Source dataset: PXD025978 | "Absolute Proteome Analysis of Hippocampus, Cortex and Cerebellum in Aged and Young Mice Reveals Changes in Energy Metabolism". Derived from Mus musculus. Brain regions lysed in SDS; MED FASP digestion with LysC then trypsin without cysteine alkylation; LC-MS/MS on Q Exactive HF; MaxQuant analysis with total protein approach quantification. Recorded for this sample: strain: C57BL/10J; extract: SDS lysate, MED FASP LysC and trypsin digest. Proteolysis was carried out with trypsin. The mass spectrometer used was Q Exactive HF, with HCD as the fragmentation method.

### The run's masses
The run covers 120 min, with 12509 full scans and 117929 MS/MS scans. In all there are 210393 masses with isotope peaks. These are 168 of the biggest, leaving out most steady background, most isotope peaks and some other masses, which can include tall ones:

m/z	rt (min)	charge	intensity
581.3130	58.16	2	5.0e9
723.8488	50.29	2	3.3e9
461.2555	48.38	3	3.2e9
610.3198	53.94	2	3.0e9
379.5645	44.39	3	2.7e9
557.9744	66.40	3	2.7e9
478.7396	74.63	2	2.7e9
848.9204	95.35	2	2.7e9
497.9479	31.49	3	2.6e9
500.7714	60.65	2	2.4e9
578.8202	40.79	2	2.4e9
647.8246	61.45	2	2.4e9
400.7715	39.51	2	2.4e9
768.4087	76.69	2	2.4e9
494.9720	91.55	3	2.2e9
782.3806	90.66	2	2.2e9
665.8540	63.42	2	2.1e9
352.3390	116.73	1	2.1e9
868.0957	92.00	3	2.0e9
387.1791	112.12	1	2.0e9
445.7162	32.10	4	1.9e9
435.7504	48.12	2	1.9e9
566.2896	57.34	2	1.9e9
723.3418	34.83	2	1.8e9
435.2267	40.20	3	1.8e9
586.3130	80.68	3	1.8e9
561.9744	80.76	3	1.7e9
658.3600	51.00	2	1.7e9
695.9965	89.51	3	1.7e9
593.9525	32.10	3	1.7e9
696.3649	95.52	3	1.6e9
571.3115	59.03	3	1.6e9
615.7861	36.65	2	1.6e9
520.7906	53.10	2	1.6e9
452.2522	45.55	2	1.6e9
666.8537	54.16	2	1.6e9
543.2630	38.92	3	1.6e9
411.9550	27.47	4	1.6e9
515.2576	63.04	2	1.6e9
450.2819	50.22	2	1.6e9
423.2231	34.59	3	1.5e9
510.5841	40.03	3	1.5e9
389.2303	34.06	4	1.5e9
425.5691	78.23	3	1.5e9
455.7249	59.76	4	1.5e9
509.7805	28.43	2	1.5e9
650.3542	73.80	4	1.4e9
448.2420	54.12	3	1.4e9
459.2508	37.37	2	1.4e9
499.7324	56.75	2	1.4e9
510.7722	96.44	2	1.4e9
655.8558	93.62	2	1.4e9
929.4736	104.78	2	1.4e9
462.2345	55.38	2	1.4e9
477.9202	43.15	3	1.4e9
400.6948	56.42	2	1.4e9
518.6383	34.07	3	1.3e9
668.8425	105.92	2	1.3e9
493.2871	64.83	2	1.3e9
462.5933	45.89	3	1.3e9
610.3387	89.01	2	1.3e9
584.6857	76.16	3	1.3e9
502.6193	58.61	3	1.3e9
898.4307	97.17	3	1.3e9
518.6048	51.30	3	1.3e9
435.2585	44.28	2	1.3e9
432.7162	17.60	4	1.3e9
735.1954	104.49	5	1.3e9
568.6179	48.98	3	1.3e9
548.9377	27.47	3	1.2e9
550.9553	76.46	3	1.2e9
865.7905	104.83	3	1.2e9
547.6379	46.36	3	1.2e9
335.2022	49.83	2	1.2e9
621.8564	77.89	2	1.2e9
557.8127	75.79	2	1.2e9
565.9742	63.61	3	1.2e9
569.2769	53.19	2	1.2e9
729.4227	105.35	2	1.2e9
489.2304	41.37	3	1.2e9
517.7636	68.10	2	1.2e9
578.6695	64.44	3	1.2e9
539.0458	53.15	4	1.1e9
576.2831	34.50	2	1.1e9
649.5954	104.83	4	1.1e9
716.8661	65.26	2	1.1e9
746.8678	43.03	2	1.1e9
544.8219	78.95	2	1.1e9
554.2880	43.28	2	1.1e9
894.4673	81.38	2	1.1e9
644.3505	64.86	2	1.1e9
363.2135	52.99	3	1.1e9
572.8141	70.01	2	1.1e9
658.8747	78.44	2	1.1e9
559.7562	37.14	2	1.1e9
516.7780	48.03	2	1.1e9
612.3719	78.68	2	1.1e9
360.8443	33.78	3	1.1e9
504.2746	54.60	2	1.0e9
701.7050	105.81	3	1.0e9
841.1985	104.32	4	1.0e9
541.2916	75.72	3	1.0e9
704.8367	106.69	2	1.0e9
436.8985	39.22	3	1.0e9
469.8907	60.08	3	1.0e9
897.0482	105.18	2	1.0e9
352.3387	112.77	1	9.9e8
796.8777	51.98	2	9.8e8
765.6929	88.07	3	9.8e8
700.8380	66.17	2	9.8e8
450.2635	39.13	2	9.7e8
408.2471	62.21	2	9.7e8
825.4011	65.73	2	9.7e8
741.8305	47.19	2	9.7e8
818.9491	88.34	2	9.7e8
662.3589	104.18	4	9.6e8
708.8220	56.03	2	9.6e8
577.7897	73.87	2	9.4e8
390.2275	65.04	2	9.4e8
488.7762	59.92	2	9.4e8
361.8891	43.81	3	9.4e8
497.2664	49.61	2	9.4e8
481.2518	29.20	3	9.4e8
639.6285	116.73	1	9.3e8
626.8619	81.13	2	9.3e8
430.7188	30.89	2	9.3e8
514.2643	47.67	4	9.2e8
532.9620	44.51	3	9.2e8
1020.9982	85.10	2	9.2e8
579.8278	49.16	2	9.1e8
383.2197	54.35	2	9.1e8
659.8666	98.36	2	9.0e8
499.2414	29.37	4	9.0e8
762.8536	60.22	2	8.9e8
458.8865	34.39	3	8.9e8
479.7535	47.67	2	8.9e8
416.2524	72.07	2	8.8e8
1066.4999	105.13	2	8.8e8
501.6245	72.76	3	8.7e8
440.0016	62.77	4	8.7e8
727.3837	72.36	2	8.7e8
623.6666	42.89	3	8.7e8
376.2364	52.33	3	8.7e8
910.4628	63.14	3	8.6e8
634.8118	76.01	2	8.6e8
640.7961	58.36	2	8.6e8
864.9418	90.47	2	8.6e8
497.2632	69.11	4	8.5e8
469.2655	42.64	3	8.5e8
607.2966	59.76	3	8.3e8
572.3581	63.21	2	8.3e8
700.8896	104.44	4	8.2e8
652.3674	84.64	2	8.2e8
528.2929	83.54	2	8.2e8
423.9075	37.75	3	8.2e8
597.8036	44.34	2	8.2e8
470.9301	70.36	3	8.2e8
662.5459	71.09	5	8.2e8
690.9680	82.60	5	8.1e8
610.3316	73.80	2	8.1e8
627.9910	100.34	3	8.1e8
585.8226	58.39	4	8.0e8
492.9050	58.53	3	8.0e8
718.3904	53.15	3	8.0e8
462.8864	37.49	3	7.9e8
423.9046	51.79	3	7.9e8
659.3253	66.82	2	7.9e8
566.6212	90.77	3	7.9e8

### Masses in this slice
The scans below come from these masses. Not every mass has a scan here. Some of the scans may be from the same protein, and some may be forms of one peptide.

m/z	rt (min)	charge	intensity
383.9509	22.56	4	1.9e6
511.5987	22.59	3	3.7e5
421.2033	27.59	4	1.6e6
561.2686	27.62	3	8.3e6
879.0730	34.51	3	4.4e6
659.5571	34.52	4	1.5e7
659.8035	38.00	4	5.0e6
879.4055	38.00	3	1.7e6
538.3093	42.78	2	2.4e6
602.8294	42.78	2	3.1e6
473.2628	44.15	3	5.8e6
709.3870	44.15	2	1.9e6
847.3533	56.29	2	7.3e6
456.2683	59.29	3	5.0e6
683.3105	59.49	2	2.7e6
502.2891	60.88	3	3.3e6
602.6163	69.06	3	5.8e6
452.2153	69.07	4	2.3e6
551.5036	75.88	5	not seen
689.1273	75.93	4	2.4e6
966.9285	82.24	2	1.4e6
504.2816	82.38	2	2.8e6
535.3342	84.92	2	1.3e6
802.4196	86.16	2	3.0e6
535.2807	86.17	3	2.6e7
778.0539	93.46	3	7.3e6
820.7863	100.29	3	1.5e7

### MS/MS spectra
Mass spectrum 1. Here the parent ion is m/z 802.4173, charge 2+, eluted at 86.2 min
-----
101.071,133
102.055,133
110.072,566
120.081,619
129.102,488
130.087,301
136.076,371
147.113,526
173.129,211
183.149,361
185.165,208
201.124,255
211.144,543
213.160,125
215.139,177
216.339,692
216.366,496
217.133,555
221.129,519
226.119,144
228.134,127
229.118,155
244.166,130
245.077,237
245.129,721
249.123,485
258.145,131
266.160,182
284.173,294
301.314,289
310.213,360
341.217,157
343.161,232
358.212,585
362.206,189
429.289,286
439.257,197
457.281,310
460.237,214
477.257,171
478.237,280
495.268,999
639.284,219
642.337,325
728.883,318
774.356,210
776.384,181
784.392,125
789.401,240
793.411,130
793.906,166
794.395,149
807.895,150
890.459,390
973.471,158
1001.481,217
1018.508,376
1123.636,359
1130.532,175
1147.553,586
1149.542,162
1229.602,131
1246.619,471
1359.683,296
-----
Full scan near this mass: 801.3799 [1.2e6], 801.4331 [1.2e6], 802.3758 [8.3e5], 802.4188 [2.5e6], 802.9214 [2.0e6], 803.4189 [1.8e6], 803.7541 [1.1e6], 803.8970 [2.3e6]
Possible identities: {"FPLVEQTFFPNHK": "almost certain, 99%"}
Peak assignments: y4 = 495.27, b2 = 245.13, immonium F = 120.08, y9 = 1147.55, b3 = 358.21, immonium H = 110.07, a2 = 217.13, int. PL = 211.14, y1 = 147.11, int. TF-CO = 221.13, y1-H2O = 129.10, int. TF = 249.12, y10 = 1246.62, y7 = 890.46, y8 = 1018.51, int. PL-CO = 183.15, int. PLV = 310.21, y5 = 642.34, y12²⁺ = 728.88, b4 = 457.28, y1-NH3 = 130.09, y2 = 284.17, a4 = 429.29, y4-NH3 = 478.24, int. VE-CO = 201.12, y6 = 789.40, y8-NH3 = 1001.48, int. LV-CO = 185.17, int. PLVE = 439.26, y2-H2O = 266.16, y9-NH3 = 1130.53, y4-H2O = 477.26, prec-NH3²⁺ = 793.91, int. VE = 229.12, immonium Q = 101.07, immonium E = 102.06, y10-NH3 = 1229.60, prec-H2O²⁺ = 793.41, int. LV = 213.16

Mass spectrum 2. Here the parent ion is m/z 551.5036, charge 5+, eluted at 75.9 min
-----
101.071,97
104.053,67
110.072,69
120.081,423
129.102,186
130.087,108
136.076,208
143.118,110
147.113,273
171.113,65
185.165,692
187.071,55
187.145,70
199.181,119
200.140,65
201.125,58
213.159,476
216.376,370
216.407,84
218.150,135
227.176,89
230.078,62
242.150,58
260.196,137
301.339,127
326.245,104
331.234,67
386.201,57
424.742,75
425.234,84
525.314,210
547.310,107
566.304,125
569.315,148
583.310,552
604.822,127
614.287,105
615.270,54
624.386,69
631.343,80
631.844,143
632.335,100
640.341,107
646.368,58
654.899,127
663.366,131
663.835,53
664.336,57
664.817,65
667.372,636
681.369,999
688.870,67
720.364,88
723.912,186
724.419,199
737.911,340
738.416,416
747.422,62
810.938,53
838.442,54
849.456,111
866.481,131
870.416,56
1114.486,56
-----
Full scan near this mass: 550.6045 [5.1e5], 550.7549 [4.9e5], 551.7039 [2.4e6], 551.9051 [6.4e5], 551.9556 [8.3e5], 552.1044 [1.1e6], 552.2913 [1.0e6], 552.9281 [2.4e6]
Possible identities: {"VSEYARRFGVPVIADGGIQNVGHIAK": "almost certain, 99%"}
Peak assignments: b12²⁺ = 681.37, int. VI-CO = 185.17, b10²⁺ = 583.31, int. VI = 213.16, immonium F = 120.08, b13²⁺ isotope = 738.42, b13²⁺ = 737.91, y1 = 147.11, y5 = 525.31, immonium Y = 136.08, y1-H2O = 129.10, y2 = 218.15, y8 = 866.48, y12²⁺ = 604.82, y8-NH3 = 849.46, int. GI-CO = 143.12, y1-NH3 = 130.09, y13²⁺ = 640.34, y11²⁺ = 547.31, immonium Q = 101.07, y8-NH3²⁺ = 425.23, y6 = 624.39, immonium H = 110.07, y3 = 331.23, int. GI = 171.11, y2-H2O = 200.14, int. DGG = 230.08, y2-NH3 = 201.13, int. IQ = 242.15, int. AD = 187.07

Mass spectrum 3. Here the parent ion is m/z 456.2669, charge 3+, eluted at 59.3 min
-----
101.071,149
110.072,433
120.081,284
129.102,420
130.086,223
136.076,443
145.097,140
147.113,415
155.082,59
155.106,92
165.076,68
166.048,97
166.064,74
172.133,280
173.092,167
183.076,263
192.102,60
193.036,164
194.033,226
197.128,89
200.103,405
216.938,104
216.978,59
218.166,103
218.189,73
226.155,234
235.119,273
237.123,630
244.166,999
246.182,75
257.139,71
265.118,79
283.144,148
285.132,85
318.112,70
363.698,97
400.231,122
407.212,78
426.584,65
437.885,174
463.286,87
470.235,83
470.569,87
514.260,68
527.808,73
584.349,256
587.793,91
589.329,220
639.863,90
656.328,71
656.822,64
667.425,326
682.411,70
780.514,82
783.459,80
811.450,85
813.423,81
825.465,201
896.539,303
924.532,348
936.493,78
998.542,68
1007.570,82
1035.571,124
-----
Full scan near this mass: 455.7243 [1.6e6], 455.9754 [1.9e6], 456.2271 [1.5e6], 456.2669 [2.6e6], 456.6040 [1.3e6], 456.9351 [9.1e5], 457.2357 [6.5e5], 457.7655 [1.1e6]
Possible identities: {"AQLEVRPVMVPK": "highly likely, 90%"}
Peak assignments: y2 = 244.17, y1-H2O = 129.10, y1 = 147.11, b2 = 200.10, b2-NH3 = 183.08, y10²⁺ = 584.35, y2-H2O = 226.16, y1-NH3 = 130.09, immonium Q = 101.07, y11-NH3²⁺ = 639.86, y8²⁺ = 463.29, y9²⁺ = 527.81

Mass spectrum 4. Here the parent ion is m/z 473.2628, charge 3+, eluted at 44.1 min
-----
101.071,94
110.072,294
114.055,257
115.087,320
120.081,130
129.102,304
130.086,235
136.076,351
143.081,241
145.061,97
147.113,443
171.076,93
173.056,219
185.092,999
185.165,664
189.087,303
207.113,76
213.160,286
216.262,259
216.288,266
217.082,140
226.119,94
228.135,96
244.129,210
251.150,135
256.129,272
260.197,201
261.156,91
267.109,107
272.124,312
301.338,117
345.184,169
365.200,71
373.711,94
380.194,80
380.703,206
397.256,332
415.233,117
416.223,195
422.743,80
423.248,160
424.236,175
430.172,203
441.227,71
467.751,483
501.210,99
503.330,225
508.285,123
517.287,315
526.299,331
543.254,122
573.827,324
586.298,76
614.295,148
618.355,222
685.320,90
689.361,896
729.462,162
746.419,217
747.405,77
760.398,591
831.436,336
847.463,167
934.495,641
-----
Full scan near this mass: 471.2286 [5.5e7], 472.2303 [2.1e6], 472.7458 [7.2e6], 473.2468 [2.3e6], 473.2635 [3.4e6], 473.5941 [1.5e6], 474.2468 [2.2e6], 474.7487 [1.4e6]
Possible identities: {"DGVLVSTQDSRIK": "highly likely, 90%"}
Peak assignments: y8 = 934.50, y8²⁺ = 467.75, y1 = 147.11, y10²⁺ = 573.83, y9²⁺ = 517.29, b3 = 272.12, y1-H2O = 129.10, y1-NH3 = 130.09, y4 = 503.33, y5 = 618.36, b2 = 173.06, y6 = 746.42, a3 = 244.13, y2 = 260.20, y7²⁺ = 424.24, y7 = 847.46, y9-H2O²⁺ = 508.29, y7-H2O²⁺ = 415.23, a2 = 145.06, immonium Q = 101.07, y6²⁺ = 373.71, y6-NH3²⁺ = 365.20

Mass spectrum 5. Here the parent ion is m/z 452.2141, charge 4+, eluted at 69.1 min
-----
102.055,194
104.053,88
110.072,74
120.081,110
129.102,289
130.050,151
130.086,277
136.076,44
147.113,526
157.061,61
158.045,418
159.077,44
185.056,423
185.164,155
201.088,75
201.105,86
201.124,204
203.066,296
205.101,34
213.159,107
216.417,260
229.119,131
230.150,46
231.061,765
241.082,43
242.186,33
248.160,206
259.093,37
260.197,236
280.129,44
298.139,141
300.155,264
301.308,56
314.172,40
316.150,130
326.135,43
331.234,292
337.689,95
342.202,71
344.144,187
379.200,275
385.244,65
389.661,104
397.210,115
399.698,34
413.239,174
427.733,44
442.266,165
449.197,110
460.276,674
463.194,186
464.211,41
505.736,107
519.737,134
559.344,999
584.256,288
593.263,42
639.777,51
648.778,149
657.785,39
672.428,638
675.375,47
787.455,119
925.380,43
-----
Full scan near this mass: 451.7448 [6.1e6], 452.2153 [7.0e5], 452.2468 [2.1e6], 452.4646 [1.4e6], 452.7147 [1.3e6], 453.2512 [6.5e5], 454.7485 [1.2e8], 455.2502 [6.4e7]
Possible identities: {"EEEHDRFLEEIMTK": "highly likely, 90%"}
Peak assignments: y1 = 147.11, y1-H2O = 129.10, b9-H2O²⁺ = 584.26, y1-NH3 = 130.09, y3 = 379.20, y2 = 248.16, a1 = 102.06, b7-H2O²⁺ = 463.19, b10-H2O²⁺ = 648.78, b8-H2O²⁺ = 519.74, immonium F = 120.08, b6-H2O²⁺ = 389.66, immonium M = 104.05, immonium H = 110.07, y2-H2O = 230.15, b2-H2O = 241.08, b7-H2O = 925.38, b9²⁺ = 593.26, b10²⁺ = 657.79, b2 = 259.09

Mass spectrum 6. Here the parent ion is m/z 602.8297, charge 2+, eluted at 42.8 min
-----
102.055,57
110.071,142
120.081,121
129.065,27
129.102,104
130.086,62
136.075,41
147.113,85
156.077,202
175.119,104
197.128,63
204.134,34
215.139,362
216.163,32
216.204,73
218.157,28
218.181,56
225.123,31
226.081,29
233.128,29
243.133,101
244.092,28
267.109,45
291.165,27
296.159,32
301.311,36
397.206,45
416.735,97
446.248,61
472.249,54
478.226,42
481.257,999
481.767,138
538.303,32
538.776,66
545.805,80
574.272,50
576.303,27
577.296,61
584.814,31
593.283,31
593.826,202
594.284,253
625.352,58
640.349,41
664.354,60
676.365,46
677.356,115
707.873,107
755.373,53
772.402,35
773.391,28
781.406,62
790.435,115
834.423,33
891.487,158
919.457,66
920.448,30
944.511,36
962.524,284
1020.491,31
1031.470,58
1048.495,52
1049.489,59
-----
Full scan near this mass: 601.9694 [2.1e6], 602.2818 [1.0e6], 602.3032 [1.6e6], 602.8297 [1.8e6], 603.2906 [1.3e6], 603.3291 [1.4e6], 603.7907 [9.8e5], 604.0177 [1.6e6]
Possible identities: {"EIATLTRESGK": "almost certain, 99%"}
Peak assignments: a2 = 215.14, y9 = 962.52, prec-H2O²⁺ = 593.83, y8 = 891.49, y9²⁺ = 481.77, y7 = 790.44, y6 = 677.36, y1-H2O = 129.10, b2 = 243.13, y1 = 147.11, y1-NH3 = 130.09, y8²⁺ = 446.25, a1 = 102.06, b4-H2O = 397.21, y9-H2O = 944.51, y2 = 204.13, b3-H2O = 296.16, y10²⁺ = 538.30, b2-H2O = 225.12, y5 = 576.30, y3 = 291.17

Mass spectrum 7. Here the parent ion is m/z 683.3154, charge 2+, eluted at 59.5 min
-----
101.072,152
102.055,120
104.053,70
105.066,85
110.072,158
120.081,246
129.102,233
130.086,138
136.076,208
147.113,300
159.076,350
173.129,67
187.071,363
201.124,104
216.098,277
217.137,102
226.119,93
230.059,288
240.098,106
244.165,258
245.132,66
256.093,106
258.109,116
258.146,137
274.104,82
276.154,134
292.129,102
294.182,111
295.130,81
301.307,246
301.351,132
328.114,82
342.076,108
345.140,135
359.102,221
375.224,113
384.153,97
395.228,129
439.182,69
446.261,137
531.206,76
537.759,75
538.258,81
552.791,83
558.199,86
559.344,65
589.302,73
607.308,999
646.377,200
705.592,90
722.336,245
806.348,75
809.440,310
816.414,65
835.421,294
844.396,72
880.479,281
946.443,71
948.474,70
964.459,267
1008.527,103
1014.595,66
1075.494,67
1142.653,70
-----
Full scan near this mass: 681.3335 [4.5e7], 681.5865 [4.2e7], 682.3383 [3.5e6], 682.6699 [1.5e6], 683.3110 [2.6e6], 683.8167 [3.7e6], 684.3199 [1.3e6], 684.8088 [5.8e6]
Possible identities: {"DASQELDPDTFK": "almost certain, 99%"}
Peak assignments: y5 = 607.31, b2 = 187.07, a2 = 159.08, y1 = 147.11, y7 = 835.42, int. SQ = 216.10, y8 = 964.46, immonium F = 120.08, y6 = 722.34, y1-H2O = 129.10, immonium Q = 101.07, y1-NH3 = 130.09, int. SQE = 345.14, y3 = 395.23, immonium E = 102.06, int. QE = 258.11, y2 = 294.18, int. QE-H2O = 240.10, b3-H2O = 256.09, b4-H2O = 384.15, b3 = 274.10, int. DPD = 328.11, y9-H2O²⁺ isotope = 538.26, b5 = 531.21, y9-H2O²⁺ = 537.76, y5-H2O = 589.30, y8-H2O = 946.44, y9-NH3 = 1075.49

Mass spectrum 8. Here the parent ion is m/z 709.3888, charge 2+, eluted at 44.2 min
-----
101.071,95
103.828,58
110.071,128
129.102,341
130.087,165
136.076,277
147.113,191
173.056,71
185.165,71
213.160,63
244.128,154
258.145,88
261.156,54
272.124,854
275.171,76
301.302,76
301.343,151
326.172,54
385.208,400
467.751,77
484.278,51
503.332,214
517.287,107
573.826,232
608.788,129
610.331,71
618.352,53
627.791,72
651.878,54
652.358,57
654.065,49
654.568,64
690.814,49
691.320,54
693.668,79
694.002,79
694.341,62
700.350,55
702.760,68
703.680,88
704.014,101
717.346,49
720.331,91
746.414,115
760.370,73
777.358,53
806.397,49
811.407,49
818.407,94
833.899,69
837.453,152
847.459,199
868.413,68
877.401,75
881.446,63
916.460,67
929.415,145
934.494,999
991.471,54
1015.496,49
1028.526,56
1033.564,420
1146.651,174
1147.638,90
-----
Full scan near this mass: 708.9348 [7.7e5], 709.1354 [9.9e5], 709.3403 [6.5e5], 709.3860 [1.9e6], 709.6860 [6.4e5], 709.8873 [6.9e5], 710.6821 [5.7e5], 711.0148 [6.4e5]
Same neutral mass as scan 4, in a different charge state and at about the same time. The peaks in common include that scan's y4, y5, y6, y7, y8, y8²⁺, y9²⁺ and y10²⁺.
Possible identities: {"DGVLVSTQDSRIK": "almost certain, 99%"}
Peak assignments: y8 = 934.49, b3 = 272.12, y9 = 1033.56, b4 = 385.21, y1-H2O = 129.10, y10²⁺ = 573.83, y4 = 503.33, y7 = 847.46, y1 = 147.11, y10 = 1146.65, y1-NH3 = 130.09, a3 = 244.13, y6 = 746.41, y9²⁺ = 517.29, immonium Q = 101.07, y8²⁺ = 467.75, b2 = 173.06, int. VL-CO = 185.17, int. VL = 213.16, y12²⁺ = 651.88, y5 = 618.35, b5 = 484.28

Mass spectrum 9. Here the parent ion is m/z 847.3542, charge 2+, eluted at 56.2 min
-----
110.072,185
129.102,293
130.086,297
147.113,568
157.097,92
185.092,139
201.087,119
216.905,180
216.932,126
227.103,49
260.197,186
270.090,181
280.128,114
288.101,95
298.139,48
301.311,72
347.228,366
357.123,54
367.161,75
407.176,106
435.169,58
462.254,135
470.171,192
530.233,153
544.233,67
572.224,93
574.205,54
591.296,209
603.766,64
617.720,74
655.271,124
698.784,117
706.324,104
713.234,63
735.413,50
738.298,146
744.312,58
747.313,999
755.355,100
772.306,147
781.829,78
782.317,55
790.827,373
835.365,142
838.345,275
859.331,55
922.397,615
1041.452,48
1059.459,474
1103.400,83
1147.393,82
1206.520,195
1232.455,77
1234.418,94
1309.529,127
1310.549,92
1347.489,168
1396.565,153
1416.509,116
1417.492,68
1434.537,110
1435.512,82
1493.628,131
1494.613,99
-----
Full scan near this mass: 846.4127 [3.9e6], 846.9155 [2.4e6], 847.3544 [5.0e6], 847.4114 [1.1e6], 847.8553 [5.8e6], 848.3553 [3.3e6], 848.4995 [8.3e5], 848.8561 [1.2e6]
Possible identities: {"(+42.01)-ASPSCFHSEDEDSLK": "almost certain, 99%"}
Peak assignments: y13²⁺ = 747.31, y8 = 922.40, y1 = 147.11, y9 = 1059.46, y14²⁺ = 790.83, y3 = 347.23, y1-NH3 = 130.09, y1-H2O = 129.10, prec-H2O²⁺ = 838.35, y5 = 591.30, y10 = 1206.52, b5-H2O = 470.17, y2 = 260.20, immonium H = 110.07, int. PSC-H2O = 270.09, b12 = 1347.49, y9²⁺ = 530.23, y12 = 1396.57, b7 = 772.31, y13-H2O²⁺ = 738.30, y7 = 835.37, int. SP = 185.09, y4 = 462.25, y13 = 1493.63, y11 = 1309.53, y11²⁺ = 655.27, b2 = 201.09, y12²⁺ = 698.78, b13-H2O = 1416.51, b3-H2O = 280.13, y6 = 706.32, int. PSC = 288.10, int. PSCFH = 572.22, int. SP-CO = 157.10, b10 = 1103.40, y14-H2O²⁺ = 781.83, b11 = 1232.46, b4-H2O = 367.16, y10²⁺ = 603.77, int. PSCF = 435.17, a7 = 744.31, b8 = 859.33, y14-NH3²⁺ = 782.32, b3 = 298.14, y9-H2O = 1041.45

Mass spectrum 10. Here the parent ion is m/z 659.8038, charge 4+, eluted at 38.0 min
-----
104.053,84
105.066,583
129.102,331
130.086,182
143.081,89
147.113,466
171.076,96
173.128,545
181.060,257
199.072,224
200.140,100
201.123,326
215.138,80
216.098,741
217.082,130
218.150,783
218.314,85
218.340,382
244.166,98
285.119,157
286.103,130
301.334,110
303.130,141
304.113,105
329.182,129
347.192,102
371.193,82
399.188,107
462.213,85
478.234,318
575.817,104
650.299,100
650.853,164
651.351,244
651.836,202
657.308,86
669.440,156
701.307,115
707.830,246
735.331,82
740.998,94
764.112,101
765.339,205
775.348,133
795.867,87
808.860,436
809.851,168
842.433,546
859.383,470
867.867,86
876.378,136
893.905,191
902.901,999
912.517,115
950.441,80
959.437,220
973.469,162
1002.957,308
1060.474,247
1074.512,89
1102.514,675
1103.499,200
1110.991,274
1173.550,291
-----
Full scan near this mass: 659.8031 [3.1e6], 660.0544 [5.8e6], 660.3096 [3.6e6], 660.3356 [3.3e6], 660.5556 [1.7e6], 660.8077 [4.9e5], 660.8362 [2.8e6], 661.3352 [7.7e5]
Possible identities: {"SQSLTN(+0.98)SLSTSDTSHRGTPSEDEAK": "almost certain, 98%"}
Peak assignments: y17²⁺ = 902.90, y2 = 218.15, b2 = 216.10, y16²⁺ = 859.38, y1 = 147.11, y15²⁺ = 808.86, y1-H2O = 129.10, y2-NH3 = 201.12, y19²⁺ = 1002.96, y21²⁺ = 1110.99, y20²⁺ = 1060.47, y13²⁺ = 707.83, b2-NH3 = 199.07, y18²⁺ = 959.44, y14²⁺ = 765.34, y17-H2O²⁺ = 893.91, y1-NH3 = 130.09, b3-H2O = 285.12, b3 = 303.13, y7 = 775.35, int. TN(+0.98) = 217.08, b3-NH3 = 286.10, y3-H2O = 329.18, b7-H2O = 701.31, b4-NH3 = 399.19, int. TN(+0.98)S = 304.11, y3 = 347.19, y2-H2O = 200.14, y21³⁺ = 741.00, y12²⁺ = 657.31, y4 = 462.21, int. LT = 215.14, y18-H2O²⁺ = 950.44

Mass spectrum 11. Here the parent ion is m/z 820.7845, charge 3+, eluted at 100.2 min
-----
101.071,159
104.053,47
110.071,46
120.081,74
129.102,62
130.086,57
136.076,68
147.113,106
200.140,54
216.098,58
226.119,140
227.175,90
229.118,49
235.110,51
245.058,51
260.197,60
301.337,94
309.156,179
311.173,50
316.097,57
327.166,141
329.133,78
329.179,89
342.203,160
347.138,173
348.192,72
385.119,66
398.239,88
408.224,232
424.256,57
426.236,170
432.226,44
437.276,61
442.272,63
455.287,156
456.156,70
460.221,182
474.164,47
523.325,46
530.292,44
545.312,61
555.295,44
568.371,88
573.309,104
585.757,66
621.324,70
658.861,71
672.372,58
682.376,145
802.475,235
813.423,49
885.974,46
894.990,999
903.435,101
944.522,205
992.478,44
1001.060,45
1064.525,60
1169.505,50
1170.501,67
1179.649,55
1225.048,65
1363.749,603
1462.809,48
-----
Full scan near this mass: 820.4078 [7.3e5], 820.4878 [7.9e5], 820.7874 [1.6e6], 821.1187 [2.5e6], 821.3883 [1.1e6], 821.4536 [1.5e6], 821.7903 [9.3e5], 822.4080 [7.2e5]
Possible identities: {"MSQLLVPGATVPSPLRPWGPQTK": "highly likely, 90%"}
Peak assignments: y17²⁺ = 894.99, y12 = 1363.75, y18²⁺ = 944.52, b4 = 460.22, int. PQT-H2O = 309.16, b3 = 347.14, int. PGATV = 426.24, immonium Q = 101.07, y12²⁺ = 682.38, int. PQT = 327.17, int. PQ = 226.12, y1 = 147.11, b5 = 573.31, int. LL = 227.18, int. SQL = 329.18, y1-H2O = 129.10, a5 = 545.31, b6 = 672.37, int. SQ = 216.10, y1-NH3 = 130.09, y10 = 1179.65, int. SQL-H2O = 311.17, y7 = 813.42, y13 = 1462.81, immonium M = 104.05, y19²⁺ = 1001.06, y5 = 530.29, b5-H2O = 555.30, a4 = 432.23

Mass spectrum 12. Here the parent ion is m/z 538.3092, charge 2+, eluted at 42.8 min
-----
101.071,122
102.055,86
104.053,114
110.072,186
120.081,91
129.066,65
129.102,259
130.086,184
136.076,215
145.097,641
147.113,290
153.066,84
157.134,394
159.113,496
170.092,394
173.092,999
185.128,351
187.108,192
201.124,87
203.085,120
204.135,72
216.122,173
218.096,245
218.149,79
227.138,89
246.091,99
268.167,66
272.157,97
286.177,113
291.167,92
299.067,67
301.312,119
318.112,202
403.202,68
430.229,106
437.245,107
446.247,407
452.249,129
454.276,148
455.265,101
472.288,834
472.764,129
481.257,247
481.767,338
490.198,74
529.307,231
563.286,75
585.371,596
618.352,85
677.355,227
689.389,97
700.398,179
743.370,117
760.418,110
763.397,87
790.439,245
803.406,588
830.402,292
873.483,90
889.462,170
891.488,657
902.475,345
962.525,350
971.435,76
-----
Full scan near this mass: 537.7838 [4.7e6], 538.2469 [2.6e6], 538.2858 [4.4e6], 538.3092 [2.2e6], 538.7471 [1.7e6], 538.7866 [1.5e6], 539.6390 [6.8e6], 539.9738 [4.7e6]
Against scan 6, this peptide measures about 129.04 Da lighter. The two peak together, so the shorter may have broken off the longer in the ion source. Recurring here: scan 6's y2, y3, y6, y7, y8, y8²⁺, y9 and y9²⁺.
Possible identities: {"IATLTRESGK": "almost certain, 99%"}
Peak assignments: int. TLTR = 472.29, y8 = 891.49, y8²⁺ = 446.25, a2 = 157.13, b2 = 185.13, y9 = 962.53, y9²⁺ = 481.77, y1 = 147.11, y1-H2O = 129.10, y7 = 790.44, prec-H2O²⁺ = 529.31, y6 = 677.36, y2-NH3 = 187.11, y1-NH3 = 130.09, y9-H2O²⁺ = 472.76, b3 = 286.18, y8-H2O²⁺ = 437.25, y3 = 291.17, y8-H2O = 873.48, immonium E = 102.06, y2 = 204.14, b3-H2O = 268.17

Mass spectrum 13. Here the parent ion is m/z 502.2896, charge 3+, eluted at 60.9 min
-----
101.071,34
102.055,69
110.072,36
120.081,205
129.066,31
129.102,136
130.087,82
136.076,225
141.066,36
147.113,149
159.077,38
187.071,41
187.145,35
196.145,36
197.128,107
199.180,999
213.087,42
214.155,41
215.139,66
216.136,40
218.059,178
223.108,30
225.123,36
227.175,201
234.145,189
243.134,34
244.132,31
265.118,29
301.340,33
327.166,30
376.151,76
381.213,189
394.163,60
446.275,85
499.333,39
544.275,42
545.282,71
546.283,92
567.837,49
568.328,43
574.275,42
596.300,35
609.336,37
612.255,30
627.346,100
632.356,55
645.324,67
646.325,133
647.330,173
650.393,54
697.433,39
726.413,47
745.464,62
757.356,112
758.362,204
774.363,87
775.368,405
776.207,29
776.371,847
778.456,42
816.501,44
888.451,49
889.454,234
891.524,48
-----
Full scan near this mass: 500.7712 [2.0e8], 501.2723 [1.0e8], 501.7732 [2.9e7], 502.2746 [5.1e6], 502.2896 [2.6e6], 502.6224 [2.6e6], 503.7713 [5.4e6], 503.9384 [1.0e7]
Possible identities: {"QLESGVLQIRYAK": "almost certain, 99%"}
Peak assignments: immonium Y = 136.08, y3 = 381.21, y1 = 147.11, y1-H2O = 129.10, y7²⁺ = 446.28, y1-NH3 = 130.09, immonium E = 102.06, y11²⁺ = 632.36, y5 = 650.39, y10²⁺ = 567.84, y6 = 778.46, a2 = 214.16, b2-NH3 = 225.12, b6-H2O = 596.30, a1 = 101.07

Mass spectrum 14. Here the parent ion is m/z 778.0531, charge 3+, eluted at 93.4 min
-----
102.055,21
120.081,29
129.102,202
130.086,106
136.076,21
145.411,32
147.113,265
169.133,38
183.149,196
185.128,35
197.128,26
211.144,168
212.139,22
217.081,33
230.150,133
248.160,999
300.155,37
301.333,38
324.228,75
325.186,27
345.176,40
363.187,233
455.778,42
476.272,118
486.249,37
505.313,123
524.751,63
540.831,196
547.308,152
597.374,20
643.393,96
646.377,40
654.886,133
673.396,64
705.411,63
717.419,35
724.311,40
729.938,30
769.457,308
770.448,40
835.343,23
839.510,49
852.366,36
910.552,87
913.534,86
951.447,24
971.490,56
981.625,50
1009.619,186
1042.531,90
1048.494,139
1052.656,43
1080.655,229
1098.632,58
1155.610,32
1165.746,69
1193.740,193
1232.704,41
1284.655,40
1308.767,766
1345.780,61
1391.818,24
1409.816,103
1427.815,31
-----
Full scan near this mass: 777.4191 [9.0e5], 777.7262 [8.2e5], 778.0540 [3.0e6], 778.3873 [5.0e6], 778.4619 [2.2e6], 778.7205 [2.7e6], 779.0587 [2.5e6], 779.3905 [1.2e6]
Possible identities: {"WERLTVADALEPVQFEDGEK": "highly likely, 90%"}
Peak assignments: y1 = 147.11, y1-H2O = 129.10, y9 = 1048.49, y1-NH3 = 130.09, b9 = 1042.53, y9²⁺ = 524.75, b8 = 971.49, y6 = 724.31, b11 = 1284.66, b8²⁺ = 486.25, y7 = 852.37, b10 = 1155.61, immonium F = 120.08, y8 = 951.45, y7-NH3 = 835.34, immonium E = 102.06

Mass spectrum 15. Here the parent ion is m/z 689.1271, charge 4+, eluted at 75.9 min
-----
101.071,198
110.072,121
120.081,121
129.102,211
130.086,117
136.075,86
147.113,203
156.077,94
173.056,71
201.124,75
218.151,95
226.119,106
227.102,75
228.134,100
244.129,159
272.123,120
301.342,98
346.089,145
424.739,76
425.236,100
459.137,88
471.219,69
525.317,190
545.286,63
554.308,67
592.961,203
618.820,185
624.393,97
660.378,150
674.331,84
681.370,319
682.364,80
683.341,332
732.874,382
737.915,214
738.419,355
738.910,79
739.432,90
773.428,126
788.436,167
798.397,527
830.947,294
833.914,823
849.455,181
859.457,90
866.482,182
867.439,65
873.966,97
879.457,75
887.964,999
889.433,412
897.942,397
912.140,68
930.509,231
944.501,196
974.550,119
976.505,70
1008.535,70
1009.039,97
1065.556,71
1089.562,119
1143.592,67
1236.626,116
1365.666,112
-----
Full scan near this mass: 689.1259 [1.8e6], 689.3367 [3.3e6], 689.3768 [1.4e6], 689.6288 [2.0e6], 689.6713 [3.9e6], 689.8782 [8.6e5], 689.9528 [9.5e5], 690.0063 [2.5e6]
Same neutral mass as scan 2, at another charge and at about the same time. The peaks in common include that scan's b12²⁺, b13²⁺, y1, y2, y5, y6 and y8.
Possible identities: {"VSEYARRFGVPVIADGGIQNVGHIAK": "almost certain, 99%"}
Peak assignments: b17²⁺ = 887.96, y7 = 738.42, b12²⁺ = 681.37, b15²⁺ = 830.95, b13²⁺ = 737.92, y1-H2O = 129.10, y1 = 147.11, immonium Q = 101.07, b18²⁺ = 944.50, y5 = 525.32, y8 = 866.48, y8-NH3 = 849.46, b14²⁺ = 773.43, immonium F = 120.08, immonium H = 110.07, y1-NH3 = 130.09, int. GGI = 228.13, y8-NH3²⁺ = 425.24, y6 = 624.39, b19²⁺ isotope = 1009.04, y2 = 218.15, b16²⁺ = 859.46, immonium Y = 136.08, y2-NH3 = 201.12, b17-NH3²⁺ = 879.46, b20²⁺ = 1065.56, int. DG = 173.06, b19²⁺ = 1008.54, b22²⁺ = 1143.59, b15³⁺ = 554.31

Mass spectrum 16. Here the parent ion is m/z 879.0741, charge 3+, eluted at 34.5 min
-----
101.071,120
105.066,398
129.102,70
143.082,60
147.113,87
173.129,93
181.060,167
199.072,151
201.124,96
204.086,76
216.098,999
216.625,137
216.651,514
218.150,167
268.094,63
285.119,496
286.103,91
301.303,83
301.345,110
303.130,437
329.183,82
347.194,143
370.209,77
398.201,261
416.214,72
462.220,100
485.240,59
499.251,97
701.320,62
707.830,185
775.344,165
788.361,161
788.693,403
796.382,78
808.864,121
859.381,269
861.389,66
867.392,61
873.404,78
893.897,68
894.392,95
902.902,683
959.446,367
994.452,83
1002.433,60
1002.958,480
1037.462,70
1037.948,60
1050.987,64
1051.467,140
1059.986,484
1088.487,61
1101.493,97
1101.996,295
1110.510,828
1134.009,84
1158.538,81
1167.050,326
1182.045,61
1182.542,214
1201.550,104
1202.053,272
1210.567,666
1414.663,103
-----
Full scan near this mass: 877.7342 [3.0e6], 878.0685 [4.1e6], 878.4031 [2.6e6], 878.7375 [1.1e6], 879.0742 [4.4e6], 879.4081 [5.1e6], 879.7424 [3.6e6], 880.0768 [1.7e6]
Relative to scan 10, the neutral mass is about 0.99 Da lighter. The peaks in common include that scan's y4, y7, y13²⁺, y15²⁺, y16²⁺, y17²⁺, y18²⁺ and y19²⁺. Shifted by that mass, divided by the ion's charge: scan 10's y20²⁺ to 1059.99, y21²⁺ to 1110.51.
Possible identities: {"SQSLTNSLSTSDTSHRGTPSEDEAK": "almost certain, 99%"}
Peak assignments: b2 = 216.10, y21²⁺ = 1110.51, y17²⁺ = 902.90, y23²⁺ = 1210.57, b3-H2O = 285.12, y20²⁺ = 1059.99, y19²⁺ = 1002.96, b3 = 303.13, y18²⁺ = 959.45, y22²⁺ = 1167.05, y21-NH3²⁺ = 1102.00, y23-NH3²⁺ = 1202.05, y16²⁺ = 859.38, b4-H2O = 398.20, y13²⁺ = 707.83, y2 = 218.15, y7 = 775.34, b2-NH3 = 199.07, y3 = 347.19, y20-NH3²⁺ = 1051.47, y15²⁺ = 808.86, immonium Q = 101.07, y23-H2O²⁺ = 1201.55, y13 = 1414.66, y4 = 462.22, b5-H2O = 499.25, y21-H2O²⁺ = 1101.49, y2-NH3 = 201.12, y17-NH3²⁺ = 894.39, b3-NH3 = 286.10, y1 = 147.11, y19-NH3²⁺ = 994.45, y3-H2O = 329.18, y22-NH3²⁺ = 1158.54, prec-NH3³⁺ = 873.40, b4 = 416.21, y1-H2O = 129.10, y17-H2O²⁺ = 893.90, y20-H2O²⁺ = 1050.99

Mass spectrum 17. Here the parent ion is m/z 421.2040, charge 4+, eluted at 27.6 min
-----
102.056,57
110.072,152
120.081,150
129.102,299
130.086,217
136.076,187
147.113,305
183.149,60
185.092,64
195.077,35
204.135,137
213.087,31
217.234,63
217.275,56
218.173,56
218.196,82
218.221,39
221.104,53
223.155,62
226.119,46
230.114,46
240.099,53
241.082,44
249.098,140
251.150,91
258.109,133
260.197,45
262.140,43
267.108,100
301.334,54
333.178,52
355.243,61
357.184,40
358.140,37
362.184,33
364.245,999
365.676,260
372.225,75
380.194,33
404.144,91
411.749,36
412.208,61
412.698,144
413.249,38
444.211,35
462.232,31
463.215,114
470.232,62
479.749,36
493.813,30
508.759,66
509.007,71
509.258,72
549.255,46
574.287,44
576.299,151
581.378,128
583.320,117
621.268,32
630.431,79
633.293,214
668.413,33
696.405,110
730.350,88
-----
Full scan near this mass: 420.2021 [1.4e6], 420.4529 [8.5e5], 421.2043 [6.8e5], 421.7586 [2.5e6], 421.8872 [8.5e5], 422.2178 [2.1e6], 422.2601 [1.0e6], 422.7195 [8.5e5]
Possible identities: {"HLSSQNRYFSEADK": "highly likely, 90%"}
Peak assignments: y1 = 147.11, y1-H2O = 129.10, y1-NH3 = 130.09, immonium Y = 136.08, immonium H = 110.07, immonium F = 120.08, b2 = 251.15, a2 = 223.16, immonium E = 102.06, y3 = 333.18, y5 = 549.26, y2 = 262.14, y4-H2O = 444.21

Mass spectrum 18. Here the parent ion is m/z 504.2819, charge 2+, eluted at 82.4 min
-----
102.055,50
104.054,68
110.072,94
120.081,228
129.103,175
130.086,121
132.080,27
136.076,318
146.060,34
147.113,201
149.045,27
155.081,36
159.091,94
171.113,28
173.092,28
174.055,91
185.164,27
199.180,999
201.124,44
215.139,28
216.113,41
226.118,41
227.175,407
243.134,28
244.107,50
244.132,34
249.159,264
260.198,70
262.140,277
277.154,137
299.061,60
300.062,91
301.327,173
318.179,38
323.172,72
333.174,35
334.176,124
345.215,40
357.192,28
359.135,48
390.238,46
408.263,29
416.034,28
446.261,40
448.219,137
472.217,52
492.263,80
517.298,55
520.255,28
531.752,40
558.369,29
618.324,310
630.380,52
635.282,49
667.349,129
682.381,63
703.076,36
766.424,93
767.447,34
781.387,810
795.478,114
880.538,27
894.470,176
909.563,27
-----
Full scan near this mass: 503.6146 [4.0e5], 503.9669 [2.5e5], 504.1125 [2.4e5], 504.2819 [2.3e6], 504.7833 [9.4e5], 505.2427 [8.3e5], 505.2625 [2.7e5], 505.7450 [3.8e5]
Possible identities: {"LLYIGWDK": "almost certain, 99%"}
Peak assignments: a2 = 199.18, y6 = 781.39, b2 = 227.18, immonium Y = 136.08, y5 = 618.32, y2 = 262.14, int. LY-CO = 249.16, y1 = 147.11, y7 = 894.47, y1-H2O = 129.10, y3 = 448.22, int. LY = 277.15, int. YIG = 334.18, y1-NH3 = 130.09, immonium W = 159.09, int. IGWD = 472.22, int. GW = 244.11, int. GWD = 359.14, b3 = 390.24, int. GW-CO = 216.11, y2-H2O = 244.13, int. IG = 171.11, int. IGW = 357.19, int. YIGW = 520.26

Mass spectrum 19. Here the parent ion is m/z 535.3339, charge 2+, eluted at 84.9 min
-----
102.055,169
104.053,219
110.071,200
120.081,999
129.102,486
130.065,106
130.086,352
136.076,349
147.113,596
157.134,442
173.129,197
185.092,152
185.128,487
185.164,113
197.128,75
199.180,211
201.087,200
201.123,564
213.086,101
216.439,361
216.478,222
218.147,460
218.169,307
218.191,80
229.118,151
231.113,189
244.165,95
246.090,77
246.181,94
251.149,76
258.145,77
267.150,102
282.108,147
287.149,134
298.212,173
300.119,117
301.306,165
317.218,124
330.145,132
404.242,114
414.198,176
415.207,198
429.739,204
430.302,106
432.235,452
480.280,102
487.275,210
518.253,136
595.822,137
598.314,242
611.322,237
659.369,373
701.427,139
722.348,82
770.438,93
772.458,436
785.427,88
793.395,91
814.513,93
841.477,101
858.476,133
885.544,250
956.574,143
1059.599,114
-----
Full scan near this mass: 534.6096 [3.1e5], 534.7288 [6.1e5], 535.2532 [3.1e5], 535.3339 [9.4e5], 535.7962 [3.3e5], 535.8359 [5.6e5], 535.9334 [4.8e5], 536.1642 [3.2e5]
Possible identities: {"LALLNDALVK": "almost certain, 99%"}
Peak assignments: y1 = 147.11, b2 = 185.13, y1-H2O = 129.10, a2 = 157.13, y7 = 772.46, y6 = 659.37, y1-NH3 = 130.09, y8 = 885.54, int. LNDA = 414.20, b3 = 298.21, y9 = 956.57, y4 = 430.30, y2 = 246.18

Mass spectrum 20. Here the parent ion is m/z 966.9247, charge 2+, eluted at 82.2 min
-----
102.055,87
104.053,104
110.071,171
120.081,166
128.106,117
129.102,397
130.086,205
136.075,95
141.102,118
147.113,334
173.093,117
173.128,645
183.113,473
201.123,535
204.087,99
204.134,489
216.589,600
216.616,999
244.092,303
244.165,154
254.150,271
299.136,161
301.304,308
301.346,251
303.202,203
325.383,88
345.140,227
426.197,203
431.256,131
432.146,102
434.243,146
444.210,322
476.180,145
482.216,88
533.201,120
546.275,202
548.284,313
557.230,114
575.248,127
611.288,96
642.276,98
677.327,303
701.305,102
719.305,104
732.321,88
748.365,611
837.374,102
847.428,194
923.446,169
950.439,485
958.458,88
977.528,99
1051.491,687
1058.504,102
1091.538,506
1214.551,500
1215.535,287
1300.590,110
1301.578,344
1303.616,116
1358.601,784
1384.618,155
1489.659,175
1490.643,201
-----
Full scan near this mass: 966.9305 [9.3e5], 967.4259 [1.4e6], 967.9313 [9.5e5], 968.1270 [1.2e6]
Possible identities: {"VTAGDMGSYTCVAENMVGK": "almost certain, 99%"}
Peak assignments: y13 = 1358.60, y10 = 1051.49, a2 = 173.13, y7 = 748.37, b2 = 201.12, y11 = 1214.55, y2 = 204.13, y9 = 950.44, b2-H2O = 183.11, y1-H2O = 129.10, y12 = 1301.58, y1 = 147.11, b5 = 444.21, y5 = 548.28, int. EN = 244.09, y6 = 677.33, b3-H2O = 254.15, int. TAGD = 345.14, y1-NH3 = 130.09, b5-H2O = 426.20, y3 = 303.20, y8 = 847.43, y14 = 1489.66, a3 = 244.17, y4 = 434.24, b6 = 575.25, int. TA = 173.09, immonium M = 104.05, b8 = 719.31, immonium Y = 136.08, immonium E = 102.06

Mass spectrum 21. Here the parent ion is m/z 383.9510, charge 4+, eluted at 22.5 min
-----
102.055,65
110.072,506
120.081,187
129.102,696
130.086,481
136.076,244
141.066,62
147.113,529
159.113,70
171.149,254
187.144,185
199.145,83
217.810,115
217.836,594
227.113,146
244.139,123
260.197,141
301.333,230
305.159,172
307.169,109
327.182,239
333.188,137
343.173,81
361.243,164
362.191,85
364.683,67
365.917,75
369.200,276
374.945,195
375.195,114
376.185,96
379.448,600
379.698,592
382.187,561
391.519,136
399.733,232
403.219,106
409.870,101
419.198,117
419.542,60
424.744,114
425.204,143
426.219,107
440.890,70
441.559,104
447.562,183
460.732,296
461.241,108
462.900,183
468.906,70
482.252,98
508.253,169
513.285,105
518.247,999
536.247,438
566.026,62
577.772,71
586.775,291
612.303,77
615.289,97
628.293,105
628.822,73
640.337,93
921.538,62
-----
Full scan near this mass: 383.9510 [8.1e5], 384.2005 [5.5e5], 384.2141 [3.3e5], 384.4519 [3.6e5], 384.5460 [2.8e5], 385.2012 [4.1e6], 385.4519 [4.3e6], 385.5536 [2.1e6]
Possible identities: {"SRYEIRDDHTLK": "almost certain, 99%"}
Peak assignments: b8²⁺ = 518.25, y1-H2O = 129.10, prec-H2O⁴⁺ = 379.45, prec-NH3⁴⁺ = 379.70, y1 = 147.11, immonium H = 110.07, y1-NH3 = 130.09, b4 = 536.25, b7²⁺ = 460.73, b9²⁺ = 586.78, immonium Y = 136.08, b11³⁺ = 462.90, a4 = 508.25, y3 = 361.24, b2-NH3 = 227.11, b10³⁺ = 425.20, y2 = 260.20, y8³⁺ = 333.19, b9³⁺ = 391.52, b2 = 244.14, y5²⁺ = 307.17, b6²⁺ = 403.22, b10-H2O²⁺ = 628.29, y11⁴⁺ = 362.19, b9-H2O²⁺ = 577.77, y6²⁺ = 364.68, immonium E = 102.06

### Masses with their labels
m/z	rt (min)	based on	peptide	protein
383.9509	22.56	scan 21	SRYEIRDDHTLK	Robo1
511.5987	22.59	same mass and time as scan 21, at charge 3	SRYEIRDDHTLK	Robo1
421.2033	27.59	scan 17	HLSSQNRYFSEADK	Impdh2
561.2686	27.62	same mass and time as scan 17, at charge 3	HLSSQNRYFSEADK	Impdh2
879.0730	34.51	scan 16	SQSLTNSLSTSDTSHRGTPSEDEAK	Syn3
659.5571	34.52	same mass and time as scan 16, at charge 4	SQSLTNSLSTSDTSHRGTPSEDEAK	Syn3
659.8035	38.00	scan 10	SQSLTN(+0.98)SLSTSDTSHRGTPSEDEAK	Syn3
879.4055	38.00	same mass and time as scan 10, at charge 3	SQSLTN(+0.98)SLSTSDTSHRGTPSEDEAK	Syn3
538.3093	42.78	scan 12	IATLTRESGK	Psma4
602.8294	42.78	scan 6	EIATLTRESGK	Psma4
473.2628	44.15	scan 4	DGVLVSTQDSRIK	Robo1
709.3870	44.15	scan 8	DGVLVSTQDSRIK	Robo1
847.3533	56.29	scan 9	(+42.01)-ASPSCFHSEDEDSLK	Prkar1b
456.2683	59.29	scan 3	AQLEVRPVMVPK	Robo1
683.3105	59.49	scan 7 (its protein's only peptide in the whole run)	DASQELDPDTFK	Ica1l (rests on one peptide)
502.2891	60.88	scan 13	QLESGVLQIRYAK	Robo1
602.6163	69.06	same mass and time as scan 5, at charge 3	EEEHDRFLEEIMTK	Impdh2
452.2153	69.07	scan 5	EEEHDRFLEEIMTK	Impdh2
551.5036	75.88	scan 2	VSEYARRFGVPVIADGGIQNVGHIAK	Impdh2
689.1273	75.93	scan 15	VSEYARRFGVPVIADGGIQNVGHIAK	Impdh2
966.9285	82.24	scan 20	VTAGDMGSYTCVAENMVGK	Robo1
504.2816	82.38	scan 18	LLYIGWDK	Psma4
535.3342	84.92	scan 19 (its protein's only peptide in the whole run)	LALLNDALVK	Baiap3 (rests on one peptide)
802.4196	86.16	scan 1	FPLVEQTFFPNHK	Syn3
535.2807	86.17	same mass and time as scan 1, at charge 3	FPLVEQTFFPNHK	Syn3
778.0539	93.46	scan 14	WERLTVADALEPVQFEDGEK	Prkar1b
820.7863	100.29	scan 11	MSQLLVPGATVPSPLRPWGPQTK	Syn3

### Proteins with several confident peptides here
- Scans 1, 10, 11 and 16: 3 peptides of Synapsin-3 (Syn3, Q8JZP2). These scans cover residues 222-234, 392-414 and 538-562 of its 579 residues.
- Scans 2, 5, 15 and 17: 3 peptides of Inosine-5'-monophosphate dehydrogenase 2 (Impdh2, P24547). These scans cover residues 168-181, 350-375 and 423-436 of its 514 residues.
- Scans 3, 4, 8, 13, 20 and 21: 5 peptides of Roundabout homolog 1 (Robo1, O89026). These scans cover residues 266-277, 281-299, 452-477 and 1460-1471 of its 1612 residues.
- Scans 6, 12 and 18: 3 peptides of Proteasome subunit alpha type-4 (Psma4, Q9R1P0). These scans cover residues 134-141 and 212-222 of its 261 residues.
- Scans 9 and 14: 2 peptides of cAMP-dependent protein kinase type I-beta regulatory subunit (Prkar1b, P12849). These scans cover residues 2-16 and 262-281 of its 381 residues.